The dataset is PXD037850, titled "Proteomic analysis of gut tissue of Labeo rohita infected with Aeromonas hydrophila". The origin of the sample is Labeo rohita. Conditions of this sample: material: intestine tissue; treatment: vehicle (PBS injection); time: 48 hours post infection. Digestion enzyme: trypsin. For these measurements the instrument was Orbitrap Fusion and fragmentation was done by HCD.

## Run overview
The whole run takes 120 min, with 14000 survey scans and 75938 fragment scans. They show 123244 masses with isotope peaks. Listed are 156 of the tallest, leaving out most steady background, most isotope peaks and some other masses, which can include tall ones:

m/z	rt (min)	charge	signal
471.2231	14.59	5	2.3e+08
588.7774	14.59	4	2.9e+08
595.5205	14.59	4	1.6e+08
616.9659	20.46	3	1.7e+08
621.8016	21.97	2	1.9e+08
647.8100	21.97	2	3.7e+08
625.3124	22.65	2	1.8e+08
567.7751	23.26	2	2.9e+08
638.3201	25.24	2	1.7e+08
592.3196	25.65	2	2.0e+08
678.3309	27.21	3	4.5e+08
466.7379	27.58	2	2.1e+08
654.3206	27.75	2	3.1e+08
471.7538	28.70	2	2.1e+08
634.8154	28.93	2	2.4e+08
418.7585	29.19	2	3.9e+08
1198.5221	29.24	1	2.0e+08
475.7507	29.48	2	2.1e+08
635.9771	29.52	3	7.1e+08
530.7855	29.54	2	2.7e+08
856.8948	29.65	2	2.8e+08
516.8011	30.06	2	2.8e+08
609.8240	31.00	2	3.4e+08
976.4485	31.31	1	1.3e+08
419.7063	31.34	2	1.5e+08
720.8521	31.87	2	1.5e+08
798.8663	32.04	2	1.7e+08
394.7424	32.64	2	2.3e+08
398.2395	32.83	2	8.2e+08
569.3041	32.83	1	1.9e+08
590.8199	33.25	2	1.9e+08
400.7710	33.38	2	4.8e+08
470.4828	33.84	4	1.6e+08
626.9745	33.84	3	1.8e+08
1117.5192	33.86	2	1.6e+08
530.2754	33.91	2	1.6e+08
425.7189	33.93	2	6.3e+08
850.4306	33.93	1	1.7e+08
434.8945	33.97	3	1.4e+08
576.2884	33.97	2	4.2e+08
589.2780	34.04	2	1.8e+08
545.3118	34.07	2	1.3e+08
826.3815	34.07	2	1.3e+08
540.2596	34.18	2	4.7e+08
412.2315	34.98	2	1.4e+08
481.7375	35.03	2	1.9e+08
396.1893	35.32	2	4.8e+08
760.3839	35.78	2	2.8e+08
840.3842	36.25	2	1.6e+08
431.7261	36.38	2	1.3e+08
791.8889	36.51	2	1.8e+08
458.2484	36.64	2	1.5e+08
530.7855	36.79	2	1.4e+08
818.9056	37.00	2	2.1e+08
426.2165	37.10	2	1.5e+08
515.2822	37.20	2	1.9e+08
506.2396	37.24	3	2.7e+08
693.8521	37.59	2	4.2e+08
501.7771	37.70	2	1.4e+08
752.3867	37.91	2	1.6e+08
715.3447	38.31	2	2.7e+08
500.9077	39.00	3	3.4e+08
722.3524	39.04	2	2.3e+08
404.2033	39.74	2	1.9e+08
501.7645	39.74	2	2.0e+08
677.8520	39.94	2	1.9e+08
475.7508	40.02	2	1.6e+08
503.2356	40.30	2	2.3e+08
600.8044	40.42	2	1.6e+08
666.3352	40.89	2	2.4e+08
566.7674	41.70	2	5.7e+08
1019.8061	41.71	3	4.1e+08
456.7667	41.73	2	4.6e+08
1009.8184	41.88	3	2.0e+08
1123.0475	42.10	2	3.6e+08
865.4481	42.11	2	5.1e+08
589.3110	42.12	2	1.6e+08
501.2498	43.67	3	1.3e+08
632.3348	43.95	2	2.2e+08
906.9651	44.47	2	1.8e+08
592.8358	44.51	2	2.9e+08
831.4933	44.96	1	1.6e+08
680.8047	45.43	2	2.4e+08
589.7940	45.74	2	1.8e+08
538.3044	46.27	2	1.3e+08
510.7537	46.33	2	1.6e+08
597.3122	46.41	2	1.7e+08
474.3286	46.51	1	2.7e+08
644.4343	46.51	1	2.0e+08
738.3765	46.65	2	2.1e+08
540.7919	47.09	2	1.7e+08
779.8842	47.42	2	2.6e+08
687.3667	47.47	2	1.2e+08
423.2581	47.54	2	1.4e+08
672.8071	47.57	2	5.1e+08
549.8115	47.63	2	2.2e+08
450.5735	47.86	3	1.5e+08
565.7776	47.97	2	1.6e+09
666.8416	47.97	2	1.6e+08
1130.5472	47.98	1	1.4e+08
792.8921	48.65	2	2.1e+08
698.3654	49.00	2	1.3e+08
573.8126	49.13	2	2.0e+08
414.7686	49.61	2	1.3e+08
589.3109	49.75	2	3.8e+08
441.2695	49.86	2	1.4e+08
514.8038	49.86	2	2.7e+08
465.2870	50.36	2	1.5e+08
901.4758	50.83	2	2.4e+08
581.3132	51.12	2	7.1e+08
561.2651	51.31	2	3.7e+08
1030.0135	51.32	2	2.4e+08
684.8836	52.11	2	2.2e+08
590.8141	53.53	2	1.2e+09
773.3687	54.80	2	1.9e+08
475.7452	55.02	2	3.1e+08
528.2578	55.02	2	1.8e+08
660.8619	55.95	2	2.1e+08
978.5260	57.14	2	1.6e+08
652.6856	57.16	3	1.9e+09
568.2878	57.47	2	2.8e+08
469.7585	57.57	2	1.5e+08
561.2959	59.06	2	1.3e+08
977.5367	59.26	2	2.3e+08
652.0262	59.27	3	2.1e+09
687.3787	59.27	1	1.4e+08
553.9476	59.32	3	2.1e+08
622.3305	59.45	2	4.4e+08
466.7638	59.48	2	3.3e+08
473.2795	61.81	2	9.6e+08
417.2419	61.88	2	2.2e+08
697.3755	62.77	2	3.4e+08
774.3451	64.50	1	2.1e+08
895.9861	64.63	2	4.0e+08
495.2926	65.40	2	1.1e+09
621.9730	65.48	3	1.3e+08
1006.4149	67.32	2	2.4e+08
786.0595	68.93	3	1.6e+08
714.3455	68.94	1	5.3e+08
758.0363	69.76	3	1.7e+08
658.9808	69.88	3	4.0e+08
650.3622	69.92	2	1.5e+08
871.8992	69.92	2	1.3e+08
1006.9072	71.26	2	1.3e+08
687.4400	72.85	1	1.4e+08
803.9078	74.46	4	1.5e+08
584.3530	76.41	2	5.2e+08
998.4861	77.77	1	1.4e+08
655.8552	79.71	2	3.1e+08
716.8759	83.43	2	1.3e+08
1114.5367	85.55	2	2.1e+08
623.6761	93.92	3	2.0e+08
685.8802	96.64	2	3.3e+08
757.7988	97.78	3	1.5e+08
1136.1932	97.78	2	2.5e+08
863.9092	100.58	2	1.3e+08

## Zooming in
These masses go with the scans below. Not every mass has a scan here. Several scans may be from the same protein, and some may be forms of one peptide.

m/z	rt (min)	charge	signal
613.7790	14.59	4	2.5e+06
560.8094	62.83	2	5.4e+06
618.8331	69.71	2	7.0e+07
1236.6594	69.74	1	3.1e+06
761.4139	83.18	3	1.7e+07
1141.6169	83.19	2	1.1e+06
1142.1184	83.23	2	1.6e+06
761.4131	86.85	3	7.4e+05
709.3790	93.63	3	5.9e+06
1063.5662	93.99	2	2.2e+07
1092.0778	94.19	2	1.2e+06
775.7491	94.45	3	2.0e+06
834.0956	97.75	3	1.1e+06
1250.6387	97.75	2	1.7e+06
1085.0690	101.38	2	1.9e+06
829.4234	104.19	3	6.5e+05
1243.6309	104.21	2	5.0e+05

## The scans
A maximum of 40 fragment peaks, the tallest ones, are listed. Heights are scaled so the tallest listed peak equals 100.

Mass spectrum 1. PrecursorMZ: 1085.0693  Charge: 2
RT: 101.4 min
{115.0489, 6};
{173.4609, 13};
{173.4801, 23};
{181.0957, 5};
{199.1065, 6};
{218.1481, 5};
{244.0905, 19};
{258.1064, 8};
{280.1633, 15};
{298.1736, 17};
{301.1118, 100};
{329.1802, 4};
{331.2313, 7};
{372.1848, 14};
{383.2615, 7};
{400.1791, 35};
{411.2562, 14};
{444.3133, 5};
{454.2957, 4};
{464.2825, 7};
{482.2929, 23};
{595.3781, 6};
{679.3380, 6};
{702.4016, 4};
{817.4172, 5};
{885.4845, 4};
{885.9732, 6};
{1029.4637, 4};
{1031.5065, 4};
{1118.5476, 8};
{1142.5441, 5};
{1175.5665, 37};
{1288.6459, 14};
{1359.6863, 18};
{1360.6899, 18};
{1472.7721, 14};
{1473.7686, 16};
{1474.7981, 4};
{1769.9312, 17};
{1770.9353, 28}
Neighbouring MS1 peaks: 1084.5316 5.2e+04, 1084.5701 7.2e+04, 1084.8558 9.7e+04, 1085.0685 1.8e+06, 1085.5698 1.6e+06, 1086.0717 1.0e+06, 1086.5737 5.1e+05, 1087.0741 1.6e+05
Fragment assignments: {"115.0489": "b(1)", "181.0957": "internal-PT-H2O", "199.1065": "internal-PT", "218.1481": "y(2)", "244.0905": "b(2)", "280.1633": "internal-VPT-H2O", "298.1736": "internal-VPT", "301.1118": "b(3)", "329.1802": "internal-AIGS", "331.2313": "y(3)", "372.1848": "a(4)", "400.1791": "b(4)", "411.2562": "internal-PTVI", "444.3133": "y(4)", "482.2929": "internal-PTVIA", "595.3781": "internal-PTVIAI", "679.3380": "b(7)-H2O", "702.4016": "y(6)", "817.4172": "y(7)", "1031.5065": "y(9)", "1118.5476": "y(10)", "1175.5665": "y(11)", "1288.6459": "y(12)", "1359.6863": "y(13)", "1360.6899": "y(13) M+1", "1472.7721": "y(14)", "1473.7686": "y(14) M+1", "1769.9312": "y(17)", "1770.9353": "y(17) M+1"}
Best hit: (carb)-AEGVPTVIAIGSDVDEEILAK [90%]

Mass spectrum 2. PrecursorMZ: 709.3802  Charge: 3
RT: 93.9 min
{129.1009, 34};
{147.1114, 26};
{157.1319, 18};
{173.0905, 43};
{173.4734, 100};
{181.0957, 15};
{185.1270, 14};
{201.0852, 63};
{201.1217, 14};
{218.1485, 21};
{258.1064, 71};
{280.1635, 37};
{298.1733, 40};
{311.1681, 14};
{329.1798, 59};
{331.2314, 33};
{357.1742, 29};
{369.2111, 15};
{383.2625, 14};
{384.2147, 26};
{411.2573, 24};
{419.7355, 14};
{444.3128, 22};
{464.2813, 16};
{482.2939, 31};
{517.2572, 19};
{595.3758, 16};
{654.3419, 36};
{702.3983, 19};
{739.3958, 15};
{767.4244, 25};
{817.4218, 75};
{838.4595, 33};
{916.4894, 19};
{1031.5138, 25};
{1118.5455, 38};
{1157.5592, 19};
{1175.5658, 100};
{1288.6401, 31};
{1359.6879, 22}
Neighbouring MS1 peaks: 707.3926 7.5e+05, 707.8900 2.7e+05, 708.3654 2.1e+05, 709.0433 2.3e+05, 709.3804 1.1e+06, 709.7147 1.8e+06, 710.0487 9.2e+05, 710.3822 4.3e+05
Compared with scan 1, the neutral mass is about 43.01 Da lighter. Recurring here: scan 1's y(4), y(6), y(7), y(9), y(10), y(11), y(12) and y(13). Moved by the same mass: scan 1's b(2) to 201.0852, b(3) to 258.1064, b(4) to 357.1742.
Fragment assignments: {"129.1009": "y(1)-H2O", "147.1114": "y(1)", "157.1319": "internal-IA-CO", "173.0905": "a(2)", "185.1270": "internal-IA", "201.0852": "b(2)", "201.1217": "y(2)-NH3", "218.1485": "y(2)", "258.1064": "b(3)", "280.1635": "internal-VPT-H2O", "298.1733": "internal-VPT", "329.1798": "a(4)", "331.2314": "y(3)", "357.1742": "b(4)", "411.2573": "internal-PTVI", "444.3128": "y(4)", "482.2939": "internal-PTVIA", "595.3758": "internal-PTVIAI", "654.3419": "b(7)", "702.3983": "y(6)", "767.4244": "b(8)", "817.4218": "y(7)", "838.4595": "b(9)", "916.4894": "y(8)", "1031.5138": "y(9)", "1118.5455": "y(10)", "1157.5592": "y(11)-H2O", "1175.5658": "y(11)", "1288.6401": "y(12)", "1359.6879": "y(13)"}
Best hit: AEGVPTVIAIGSDVDEEILAK [99%]

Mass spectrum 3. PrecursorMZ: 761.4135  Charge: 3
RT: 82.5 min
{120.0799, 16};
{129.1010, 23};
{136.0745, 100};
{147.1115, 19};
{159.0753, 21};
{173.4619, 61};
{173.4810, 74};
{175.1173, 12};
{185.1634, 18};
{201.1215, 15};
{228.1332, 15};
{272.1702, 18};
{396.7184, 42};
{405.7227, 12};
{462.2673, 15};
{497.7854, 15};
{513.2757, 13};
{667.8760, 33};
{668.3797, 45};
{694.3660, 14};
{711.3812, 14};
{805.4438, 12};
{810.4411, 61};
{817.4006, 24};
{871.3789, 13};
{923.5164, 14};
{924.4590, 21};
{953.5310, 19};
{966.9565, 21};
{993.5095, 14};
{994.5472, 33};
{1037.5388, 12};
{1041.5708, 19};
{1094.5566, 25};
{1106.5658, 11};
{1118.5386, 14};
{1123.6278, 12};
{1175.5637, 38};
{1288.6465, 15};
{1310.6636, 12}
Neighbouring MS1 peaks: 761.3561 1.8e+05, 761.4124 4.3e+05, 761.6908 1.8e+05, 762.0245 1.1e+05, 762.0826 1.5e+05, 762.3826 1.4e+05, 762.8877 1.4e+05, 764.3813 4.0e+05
Against scan 2, this peptide measures about 156.10 Da heavier. Shared peaks include scan 2's y(1), y(10), y(11) and y(12). Moved by the same mass: scan 2's b(4) to 513.2757 (b(5) here), b(7) to 810.4411 (b(8) here), b(8) to 923.5164 (b(9) here), b(9) to 994.5472 (b(10) here).
Fragment assignments: {"129.1010": "y(1)-H2O", "147.1115": "y(1)", "201.1215": "y(2)-NH3", "396.7184": "b(8)-H2O 2+", "405.7227": "b(8) 2+", "462.2673": "b(9) 2+", "497.7854": "b(10) 2+", "513.2757": "b(5)", "711.3812": "b(7)", "810.4411": "b(8)", "923.5164": "b(9)", "994.5472": "b(10)", "1118.5386": "y(10)", "1175.5637": "y(11)", "1288.6465": "y(12)"}
Best hit: RAEGVPTVIAIGSDVDEEILAK [90%]

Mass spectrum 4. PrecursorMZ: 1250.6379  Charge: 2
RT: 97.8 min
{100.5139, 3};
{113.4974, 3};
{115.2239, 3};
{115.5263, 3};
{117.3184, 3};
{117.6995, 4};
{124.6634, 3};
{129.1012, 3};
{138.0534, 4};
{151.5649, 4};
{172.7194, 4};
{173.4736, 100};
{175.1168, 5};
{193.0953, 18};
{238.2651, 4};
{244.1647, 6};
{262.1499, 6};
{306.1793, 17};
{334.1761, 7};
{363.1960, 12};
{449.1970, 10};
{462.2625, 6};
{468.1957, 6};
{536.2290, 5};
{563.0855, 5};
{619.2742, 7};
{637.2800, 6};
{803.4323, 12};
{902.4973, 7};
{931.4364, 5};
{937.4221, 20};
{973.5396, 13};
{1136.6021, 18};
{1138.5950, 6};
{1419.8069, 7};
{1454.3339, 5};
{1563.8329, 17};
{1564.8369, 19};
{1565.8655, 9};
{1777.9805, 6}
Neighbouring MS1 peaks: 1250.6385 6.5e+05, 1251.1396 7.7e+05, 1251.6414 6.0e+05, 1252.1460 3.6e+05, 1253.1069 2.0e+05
Fragment assignments: {"175.1168": "y(1)", "193.0953": "a(1)", "262.1499": "y(2)", "306.1793": "a(2)", "334.1761": "b(2)", "363.1960": "y(3)", "449.1970": "b(3)", "462.2625": "y(4)", "536.2290": "b(4)", "619.2742": "b(5)-H2O", "637.2800": "b(5)", "803.4323": "y(7)", "902.4973": "y(8)", "937.4221": "b(8)", "973.5396": "y(9)", "1136.6021": "y(10)", "1419.8069": "y(13)", "1563.8329": "y(15)", "1564.8369": "y(15) M+1"}
Best hit: (cam)-YLDSTSNVGSGIIYAVNNIVTSR [70%]

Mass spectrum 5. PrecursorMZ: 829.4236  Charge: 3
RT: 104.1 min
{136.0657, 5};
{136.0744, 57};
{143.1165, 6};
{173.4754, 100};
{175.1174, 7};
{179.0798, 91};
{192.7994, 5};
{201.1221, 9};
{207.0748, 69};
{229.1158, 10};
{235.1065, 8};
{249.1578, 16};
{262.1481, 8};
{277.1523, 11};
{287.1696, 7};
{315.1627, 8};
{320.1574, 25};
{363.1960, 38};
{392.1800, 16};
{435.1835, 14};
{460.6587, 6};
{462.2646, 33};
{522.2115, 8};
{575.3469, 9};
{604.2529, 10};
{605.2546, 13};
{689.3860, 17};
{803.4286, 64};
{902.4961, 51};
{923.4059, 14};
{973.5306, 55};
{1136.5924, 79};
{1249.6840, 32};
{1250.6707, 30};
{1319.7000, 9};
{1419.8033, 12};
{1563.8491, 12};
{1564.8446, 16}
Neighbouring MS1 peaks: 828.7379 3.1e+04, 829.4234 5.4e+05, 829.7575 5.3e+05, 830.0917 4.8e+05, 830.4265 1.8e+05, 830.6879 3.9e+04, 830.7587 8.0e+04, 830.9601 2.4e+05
Fragment assignments: {"136.0744": "immonium Y", "175.1174": "y(1)", "179.0798": "a(1)", "201.1221": "internal-VT", "207.0748": "b(1)", "229.1158": "internal-LD", "235.1065": "internal-YA", "249.1578": "internal-IY-CO", "262.1481": "y(2)", "277.1523": "internal-IY", "315.1627": "internal-GSGI", "320.1574": "b(2)", "363.1960": "y(3)", "435.1835": "b(3)", "462.2646": "y(4)", "522.2115": "b(4)", "575.3469": "y(5)", "605.2546": "b(5)-H2O", "689.3860": "y(6)", "803.4286": "y(7)", "902.4961": "y(8)", "923.4059": "b(8)", "973.5306": "y(9)", "1136.5924": "y(10)", "1249.6840": "y(11)", "1419.8033": "y(13)", "1563.8491": "y(15)", "1564.8446": "y(15) M+1"}
Best hit: (carb)-YLDSTSNVGSGIIYAVNNIVTSR [90%]

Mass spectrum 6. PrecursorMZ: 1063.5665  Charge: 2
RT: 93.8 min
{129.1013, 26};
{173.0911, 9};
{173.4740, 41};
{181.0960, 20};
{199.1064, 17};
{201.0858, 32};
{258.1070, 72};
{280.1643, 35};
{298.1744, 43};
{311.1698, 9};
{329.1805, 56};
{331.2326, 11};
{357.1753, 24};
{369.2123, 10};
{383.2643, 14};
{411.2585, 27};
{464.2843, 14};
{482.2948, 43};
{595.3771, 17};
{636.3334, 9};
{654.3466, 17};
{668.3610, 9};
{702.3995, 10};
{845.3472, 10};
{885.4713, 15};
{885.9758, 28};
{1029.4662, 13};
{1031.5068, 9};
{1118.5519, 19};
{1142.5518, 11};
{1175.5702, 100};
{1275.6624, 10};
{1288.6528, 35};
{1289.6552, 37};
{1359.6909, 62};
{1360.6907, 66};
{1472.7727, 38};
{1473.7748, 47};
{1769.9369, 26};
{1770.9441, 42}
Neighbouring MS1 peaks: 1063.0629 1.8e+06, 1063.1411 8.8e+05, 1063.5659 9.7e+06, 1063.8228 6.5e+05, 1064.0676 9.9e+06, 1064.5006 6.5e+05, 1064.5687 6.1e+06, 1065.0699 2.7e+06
The same neutral mass as scan 2, in a different charge state and at about the same time. Shared peaks include scan 2's b(4), b(7), y(3), y(6), y(10), y(11), y(12) and y(13).
Fragment assignments: {"129.1013": "y(1)-H2O", "173.0911": "a(2)", "181.0960": "internal-PT-H2O", "199.1064": "internal-PT", "201.0858": "b(2)", "258.1070": "b(3)", "280.1643": "internal-VPT-H2O", "298.1744": "internal-VPT", "329.1805": "a(4)", "331.2326": "y(3)", "357.1753": "b(4)", "411.2585": "internal-PTVI", "482.2948": "internal-PTVIA", "595.3771": "internal-PTVIAI", "636.3334": "b(7)-H2O", "654.3466": "b(7)", "702.3995": "y(6)", "885.4713": "y(17) 2+", "885.9758": "y(17) 2+ M+1", "1118.5519": "y(10)", "1175.5702": "y(11)", "1288.6528": "y(12)", "1289.6552": "y(12) M+1", "1359.6909": "y(13)", "1360.6907": "y(13) M+1", "1472.7727": "y(14)", "1473.7748": "y(14) M+1", "1769.9369": "y(17)", "1770.9441": "y(17) M+1"}
Best hit: AEGVPTVIAIGSDVDEEILAK [99%]

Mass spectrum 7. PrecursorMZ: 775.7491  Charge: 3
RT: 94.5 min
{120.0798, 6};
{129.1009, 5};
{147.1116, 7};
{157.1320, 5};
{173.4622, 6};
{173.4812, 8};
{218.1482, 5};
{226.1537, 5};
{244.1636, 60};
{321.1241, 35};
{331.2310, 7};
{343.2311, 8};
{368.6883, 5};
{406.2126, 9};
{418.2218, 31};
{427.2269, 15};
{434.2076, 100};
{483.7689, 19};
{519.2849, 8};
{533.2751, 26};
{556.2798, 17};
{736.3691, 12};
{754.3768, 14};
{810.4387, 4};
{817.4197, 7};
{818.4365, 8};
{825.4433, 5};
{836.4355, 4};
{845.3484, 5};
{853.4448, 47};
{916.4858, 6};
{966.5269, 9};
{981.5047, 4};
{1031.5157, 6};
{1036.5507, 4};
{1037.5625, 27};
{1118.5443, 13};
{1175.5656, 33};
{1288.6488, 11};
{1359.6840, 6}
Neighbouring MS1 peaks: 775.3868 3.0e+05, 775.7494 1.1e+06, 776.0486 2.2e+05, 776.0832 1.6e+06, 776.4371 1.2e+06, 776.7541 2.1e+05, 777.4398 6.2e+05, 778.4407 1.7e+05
Relative to scan 3, this peptide measures about 43.01 Da heavier. Recurring here: scan 3's y(1), y(10), y(11) and y(12). Shifted by that mass, divided by the ion's charge: scan 3's b(5) to 556.2798, b(7) to 754.3768, b(8) to 853.4448, b(8) 2+ to 427.2269, b(9) to 966.5269.
Fragment assignments: {"129.1009": "y(1)-H2O", "147.1116": "y(1)", "218.1482": "y(2)", "331.2310": "y(3)", "368.6883": "b(7)-H2O 2+", "418.2218": "b(8)-H2O 2+", "427.2269": "b(8) 2+", "483.7689": "b(9) 2+", "519.2849": "b(10) 2+", "556.2798": "b(5)", "736.3691": "b(7)-H2O", "754.3768": "b(7)", "817.4197": "y(7)", "853.4448": "b(8)", "916.4858": "y(8)", "966.5269": "b(9)", "1031.5157": "y(9)", "1037.5625": "b(10)", "1118.5443": "y(10)", "1175.5656": "y(11)", "1288.6488": "y(12)", "1359.6840": "y(13)"}
Best hit: (carb)-RAEGVPTVIAIGSDVDEEILAK [80%]

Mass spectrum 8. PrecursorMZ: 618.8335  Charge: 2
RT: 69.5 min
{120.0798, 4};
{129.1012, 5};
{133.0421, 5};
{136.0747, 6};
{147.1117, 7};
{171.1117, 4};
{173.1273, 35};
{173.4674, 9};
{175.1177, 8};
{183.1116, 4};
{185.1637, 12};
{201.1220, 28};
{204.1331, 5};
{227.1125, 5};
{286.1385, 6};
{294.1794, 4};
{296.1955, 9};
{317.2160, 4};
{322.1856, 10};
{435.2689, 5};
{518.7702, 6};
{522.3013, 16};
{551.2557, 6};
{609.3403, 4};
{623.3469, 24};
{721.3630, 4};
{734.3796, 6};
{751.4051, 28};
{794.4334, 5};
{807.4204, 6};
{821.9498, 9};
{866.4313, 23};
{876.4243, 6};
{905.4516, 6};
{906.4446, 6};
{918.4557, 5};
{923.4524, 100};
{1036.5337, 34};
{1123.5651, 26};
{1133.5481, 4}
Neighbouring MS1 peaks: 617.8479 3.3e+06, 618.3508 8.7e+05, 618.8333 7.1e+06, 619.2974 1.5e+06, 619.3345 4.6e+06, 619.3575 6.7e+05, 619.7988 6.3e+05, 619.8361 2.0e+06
Fragment assignments: {"120.0798": "immonium F", "171.1117": "internal-LG", "173.1273": "a(2)", "175.1177": "y(1)", "183.1116": "b(2)-H2O", "201.1220": "b(2)", "286.1385": "internal-LGD", "296.1955": "b(3)-H2O", "322.1856": "y(2)", "435.2689": "y(3)", "518.7702": "y(9) 2+", "522.3013": "y(4)", "623.3469": "y(5)", "734.3796": "y(6)-NH3", "751.4051": "y(6)", "866.4313": "y(7)", "923.4524": "y(8)", "1036.5337": "y(9)", "1123.5651": "y(10)"}
Best hit: LSLGDQTSIFR [99%]

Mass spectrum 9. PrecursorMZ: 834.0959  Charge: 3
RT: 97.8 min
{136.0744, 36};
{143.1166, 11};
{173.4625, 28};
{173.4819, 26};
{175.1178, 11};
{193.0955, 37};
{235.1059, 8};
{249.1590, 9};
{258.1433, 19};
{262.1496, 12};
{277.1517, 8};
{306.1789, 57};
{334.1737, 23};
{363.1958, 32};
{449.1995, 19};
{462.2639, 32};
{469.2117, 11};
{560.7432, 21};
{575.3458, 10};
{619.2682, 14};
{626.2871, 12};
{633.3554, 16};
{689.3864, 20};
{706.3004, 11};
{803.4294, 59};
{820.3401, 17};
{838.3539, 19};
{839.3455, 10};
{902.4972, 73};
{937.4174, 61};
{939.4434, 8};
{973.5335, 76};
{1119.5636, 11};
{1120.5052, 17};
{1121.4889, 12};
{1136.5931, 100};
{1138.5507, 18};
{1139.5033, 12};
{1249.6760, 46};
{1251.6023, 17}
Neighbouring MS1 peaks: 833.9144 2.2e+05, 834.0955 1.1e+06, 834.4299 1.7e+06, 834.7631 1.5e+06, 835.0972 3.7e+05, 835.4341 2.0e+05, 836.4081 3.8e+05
Relative to scan 5, the neutral mass is about 14.02 Da heavier. Shared peaks include scan 5's y(4), y(5), y(6), y(7), y(8), y(9), y(10) and y(11). Shifted by that mass: scan 5's b(2) to 334.1737, b(3) to 449.1995, b(8) to 937.4174.
Fragment assignments: {"136.0744": "immonium Y", "175.1178": "y(1)", "193.0955": "a(1)", "235.1059": "internal-YA", "249.1590": "internal-IY-CO", "258.1433": "internal-SGI", "262.1496": "y(2)", "277.1517": "internal-IY", "306.1789": "a(2)", "334.1737": "b(2)", "363.1958": "y(3)", "449.1995": "b(3)", "462.2639": "y(4)", "575.3458": "y(5)", "619.2682": "b(5)-H2O", "689.3864": "y(6)", "706.3004": "b(6)-H2O", "803.4294": "y(7)", "820.3401": "b(7)-H2O", "838.3539": "b(7)", "902.4972": "y(8)", "937.4174": "b(8)", "973.5335": "y(9)", "1119.5636": "y(10)-NH3", "1136.5931": "y(10)", "1249.6760": "y(11)"}
Best hit: (cam)-YLDSTSNVGSGIIYAVNNIVTSR [60%]

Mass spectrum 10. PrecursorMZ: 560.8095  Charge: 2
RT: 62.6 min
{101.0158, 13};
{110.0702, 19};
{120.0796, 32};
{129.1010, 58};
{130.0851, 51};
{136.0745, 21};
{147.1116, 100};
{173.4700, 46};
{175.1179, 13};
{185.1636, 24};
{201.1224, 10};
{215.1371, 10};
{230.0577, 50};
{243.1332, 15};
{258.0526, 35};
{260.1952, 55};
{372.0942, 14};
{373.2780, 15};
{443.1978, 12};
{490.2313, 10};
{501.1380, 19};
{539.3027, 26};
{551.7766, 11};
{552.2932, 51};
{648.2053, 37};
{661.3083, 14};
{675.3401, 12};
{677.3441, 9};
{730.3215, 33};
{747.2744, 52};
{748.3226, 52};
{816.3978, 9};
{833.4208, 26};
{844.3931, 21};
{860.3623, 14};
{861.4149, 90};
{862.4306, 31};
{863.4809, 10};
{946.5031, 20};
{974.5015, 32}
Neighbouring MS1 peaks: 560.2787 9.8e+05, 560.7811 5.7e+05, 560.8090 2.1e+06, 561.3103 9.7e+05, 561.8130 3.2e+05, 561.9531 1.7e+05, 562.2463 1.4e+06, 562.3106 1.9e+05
Fragment assignments: {"120.0796": "immonium F", "129.1010": "y(1)-H2O", "130.0851": "y(1)-NH3", "147.1116": "y(1)", "201.1224": "internal-SL", "260.1952": "y(2)", "373.2780": "y(3)", "443.1978": "b(3)", "552.2932": "prec-NH3 2+", "661.3083": "b(5)", "730.3215": "b(6)-H2O", "748.3226": "b(6)", "833.4208": "a(7)", "844.3931": "b(7)-NH3", "861.4149": "b(7)", "946.5031": "a(8)", "974.5015": "b(8)"}
Best hit: (carb)-RQDFASLIK [70%]

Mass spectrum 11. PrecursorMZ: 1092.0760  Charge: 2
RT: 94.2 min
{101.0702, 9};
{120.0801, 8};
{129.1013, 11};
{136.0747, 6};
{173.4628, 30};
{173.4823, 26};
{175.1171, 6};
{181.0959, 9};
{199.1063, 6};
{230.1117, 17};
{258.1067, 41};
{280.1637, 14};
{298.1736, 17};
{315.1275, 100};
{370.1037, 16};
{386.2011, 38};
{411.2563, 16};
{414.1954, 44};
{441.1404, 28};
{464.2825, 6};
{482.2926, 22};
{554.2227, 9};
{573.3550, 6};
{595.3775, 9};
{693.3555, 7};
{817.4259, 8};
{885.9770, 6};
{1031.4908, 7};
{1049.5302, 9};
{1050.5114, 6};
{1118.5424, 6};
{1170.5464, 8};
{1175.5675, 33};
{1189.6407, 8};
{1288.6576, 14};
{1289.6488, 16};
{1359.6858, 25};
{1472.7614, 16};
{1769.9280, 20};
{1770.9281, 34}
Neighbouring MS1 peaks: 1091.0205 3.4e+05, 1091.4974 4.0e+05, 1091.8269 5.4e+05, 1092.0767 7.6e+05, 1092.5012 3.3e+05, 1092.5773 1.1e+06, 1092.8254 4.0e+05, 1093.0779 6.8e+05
Against scan 2, this peptide measures about 57.02 Da heavier. Shared peaks include scan 2's y(7), y(10), y(11), y(12) and y(13). Moved by the same mass: scan 2's b(2) to 258.1067, b(3) to 315.1275, b(4) to 414.1954.
Fragment assignments: {"101.0702": "a(1)", "129.1013": "y(1)-H2O", "181.0959": "internal-PT-H2O", "199.1063": "internal-PT", "230.1117": "a(2)", "258.1067": "b(2)", "280.1637": "internal-VPT-H2O", "298.1736": "internal-VPT", "315.1275": "b(3)", "386.2011": "a(4)", "411.2563": "internal-PTVI", "414.1954": "b(4)", "482.2926": "internal-PTVIA", "573.3550": "y(5)", "595.3775": "internal-PTVIAI", "693.3555": "b(7)-H2O", "817.4259": "y(7)", "1118.5424": "y(10)", "1175.5675": "y(11)", "1288.6576": "y(12)", "1359.6858": "y(13)", "1472.7614": "y(14)", "1769.9280": "y(17)", "1770.9281": "y(17) M+1"}
Best hit: (cam)-AEGVPTVIAIGSDVDEEILAK [70%]

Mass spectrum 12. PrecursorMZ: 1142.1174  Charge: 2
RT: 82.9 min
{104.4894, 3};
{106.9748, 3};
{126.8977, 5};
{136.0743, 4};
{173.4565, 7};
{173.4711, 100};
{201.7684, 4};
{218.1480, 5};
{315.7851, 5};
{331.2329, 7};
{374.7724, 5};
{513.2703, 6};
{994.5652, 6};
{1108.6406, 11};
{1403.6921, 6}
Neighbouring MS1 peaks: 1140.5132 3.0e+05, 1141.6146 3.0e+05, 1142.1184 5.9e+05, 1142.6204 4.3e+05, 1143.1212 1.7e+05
Fragment assignments: {"218.1480": "y(2)", "331.2329": "y(3)", "513.2703": "b(5)", "994.5652": "b(10)"}
Best hit: RAEGVPTVIAIGSDVDEEILAK at M+1 [60%]

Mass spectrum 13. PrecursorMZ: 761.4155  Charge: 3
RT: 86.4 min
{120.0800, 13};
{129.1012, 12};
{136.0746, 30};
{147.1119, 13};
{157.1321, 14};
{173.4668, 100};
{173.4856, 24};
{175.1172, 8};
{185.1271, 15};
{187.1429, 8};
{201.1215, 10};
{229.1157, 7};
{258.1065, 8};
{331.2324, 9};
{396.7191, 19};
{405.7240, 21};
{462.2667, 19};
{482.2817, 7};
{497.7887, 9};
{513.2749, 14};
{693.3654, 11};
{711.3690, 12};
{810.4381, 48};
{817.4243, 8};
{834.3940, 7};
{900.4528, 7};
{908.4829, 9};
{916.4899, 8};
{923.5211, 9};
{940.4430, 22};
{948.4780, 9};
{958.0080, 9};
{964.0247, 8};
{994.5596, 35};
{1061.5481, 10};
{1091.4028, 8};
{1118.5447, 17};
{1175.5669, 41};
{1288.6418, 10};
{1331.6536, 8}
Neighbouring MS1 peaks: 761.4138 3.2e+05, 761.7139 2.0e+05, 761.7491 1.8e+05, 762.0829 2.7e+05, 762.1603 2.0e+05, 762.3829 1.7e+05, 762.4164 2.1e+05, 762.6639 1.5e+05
The same precursor as scan 3, but 4 min later. Shared peaks include that scan's b(9), b(9) 2+, b(10), b(10) 2+, y(1), y(10), y(11) and y(12).
Fragment assignments: {"129.1012": "y(1)-H2O", "147.1119": "y(1)", "157.1321": "internal-IA-CO", "185.1271": "internal-IA", "201.1215": "y(2)-NH3", "258.1065": "internal-AEG", "331.2324": "y(3)", "396.7191": "b(8)-H2O 2+", "405.7240": "b(8) 2+", "462.2667": "b(9) 2+", "497.7887": "b(10) 2+", "513.2749": "b(5)", "693.3654": "b(7)-H2O", "711.3690": "b(7)", "810.4381": "b(8)", "817.4243": "y(7)", "916.4899": "y(8)", "923.5211": "b(9)", "994.5596": "b(10)", "1118.5447": "y(10)", "1175.5669": "y(11)", "1288.6418": "y(12)"}
Best hit: RAEGVPTVIAIGSDVDEEILAK [99%]

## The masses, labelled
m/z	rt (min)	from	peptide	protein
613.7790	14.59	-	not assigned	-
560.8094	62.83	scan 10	(carb)-RQDFASLIK (uncertain)	Phosphorylase b kinase regulatory subunit (A0A498NR97), if the peptide is right
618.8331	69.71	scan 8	LSLGDQTSIFR	Phosphorylase b kinase regulatory subunit (A0A498NR97)
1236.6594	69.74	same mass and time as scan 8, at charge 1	LSLGDQTSIFR	Phosphorylase b kinase regulatory subunit (A0A498NR97)
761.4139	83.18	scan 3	RAEGVPTVIAIGSDVDEEILAK	Phosphorylase b kinase regulatory subunit (A0A498NR97)
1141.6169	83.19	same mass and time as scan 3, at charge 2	RAEGVPTVIAIGSDVDEEILAK	Phosphorylase b kinase regulatory subunit (A0A498NR97)
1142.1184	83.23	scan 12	RAEGVPTVIAIGSDVDEEILAK at M+1 (uncertain)	Phosphorylase b kinase regulatory subunit (A0A498NR97), if the peptide is right
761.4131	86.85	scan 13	RAEGVPTVIAIGSDVDEEILAK	Phosphorylase b kinase regulatory subunit (A0A498NR97)
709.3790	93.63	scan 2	AEGVPTVIAIGSDVDEEILAK	Phosphorylase b kinase regulatory subunit (A0A498NR97)
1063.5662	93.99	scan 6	AEGVPTVIAIGSDVDEEILAK	Phosphorylase b kinase regulatory subunit (A0A498NR97)
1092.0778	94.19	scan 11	(cam)-AEGVPTVIAIGSDVDEEILAK (uncertain)	Phosphorylase b kinase regulatory subunit (A0A498NR97), if the peptide is right
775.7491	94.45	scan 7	(carb)-RAEGVPTVIAIGSDVDEEILAK (uncertain)	Phosphorylase b kinase regulatory subunit (A0A498NR97), if the peptide is right
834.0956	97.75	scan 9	(cam)-YLDSTSNVGSGIIYAVNNIVTSR (uncertain)	Phosphorylase b kinase regulatory subunit (A0A498NR97), if the peptide is right
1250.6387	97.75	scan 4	(cam)-YLDSTSNVGSGIIYAVNNIVTSR (uncertain)	Phosphorylase b kinase regulatory subunit (A0A498NR97), if the peptide is right
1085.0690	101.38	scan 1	(carb)-AEGVPTVIAIGSDVDEEILAK	Phosphorylase b kinase regulatory subunit (A0A498NR97)
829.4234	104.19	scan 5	(carb)-YLDSTSNVGSGIIYAVNNIVTSR	Phosphorylase b kinase regulatory subunit (A0A498NR97)
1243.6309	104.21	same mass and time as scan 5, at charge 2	(carb)-YLDSTSNVGSGIIYAVNNIVTSR	Phosphorylase b kinase regulatory subunit (A0A498NR97)

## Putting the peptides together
- Scans 1, 2, 3, 5, 6, 8 and 13: 4 peptides of Phosphorylase b kinase regulatory subunit (ROHU_015029, A0A498NR97). These scans cover residues 885-907 and 942-974 of its 1995 residues. Scans 4, 7, 9, 10, 11 and 12 may belong here too.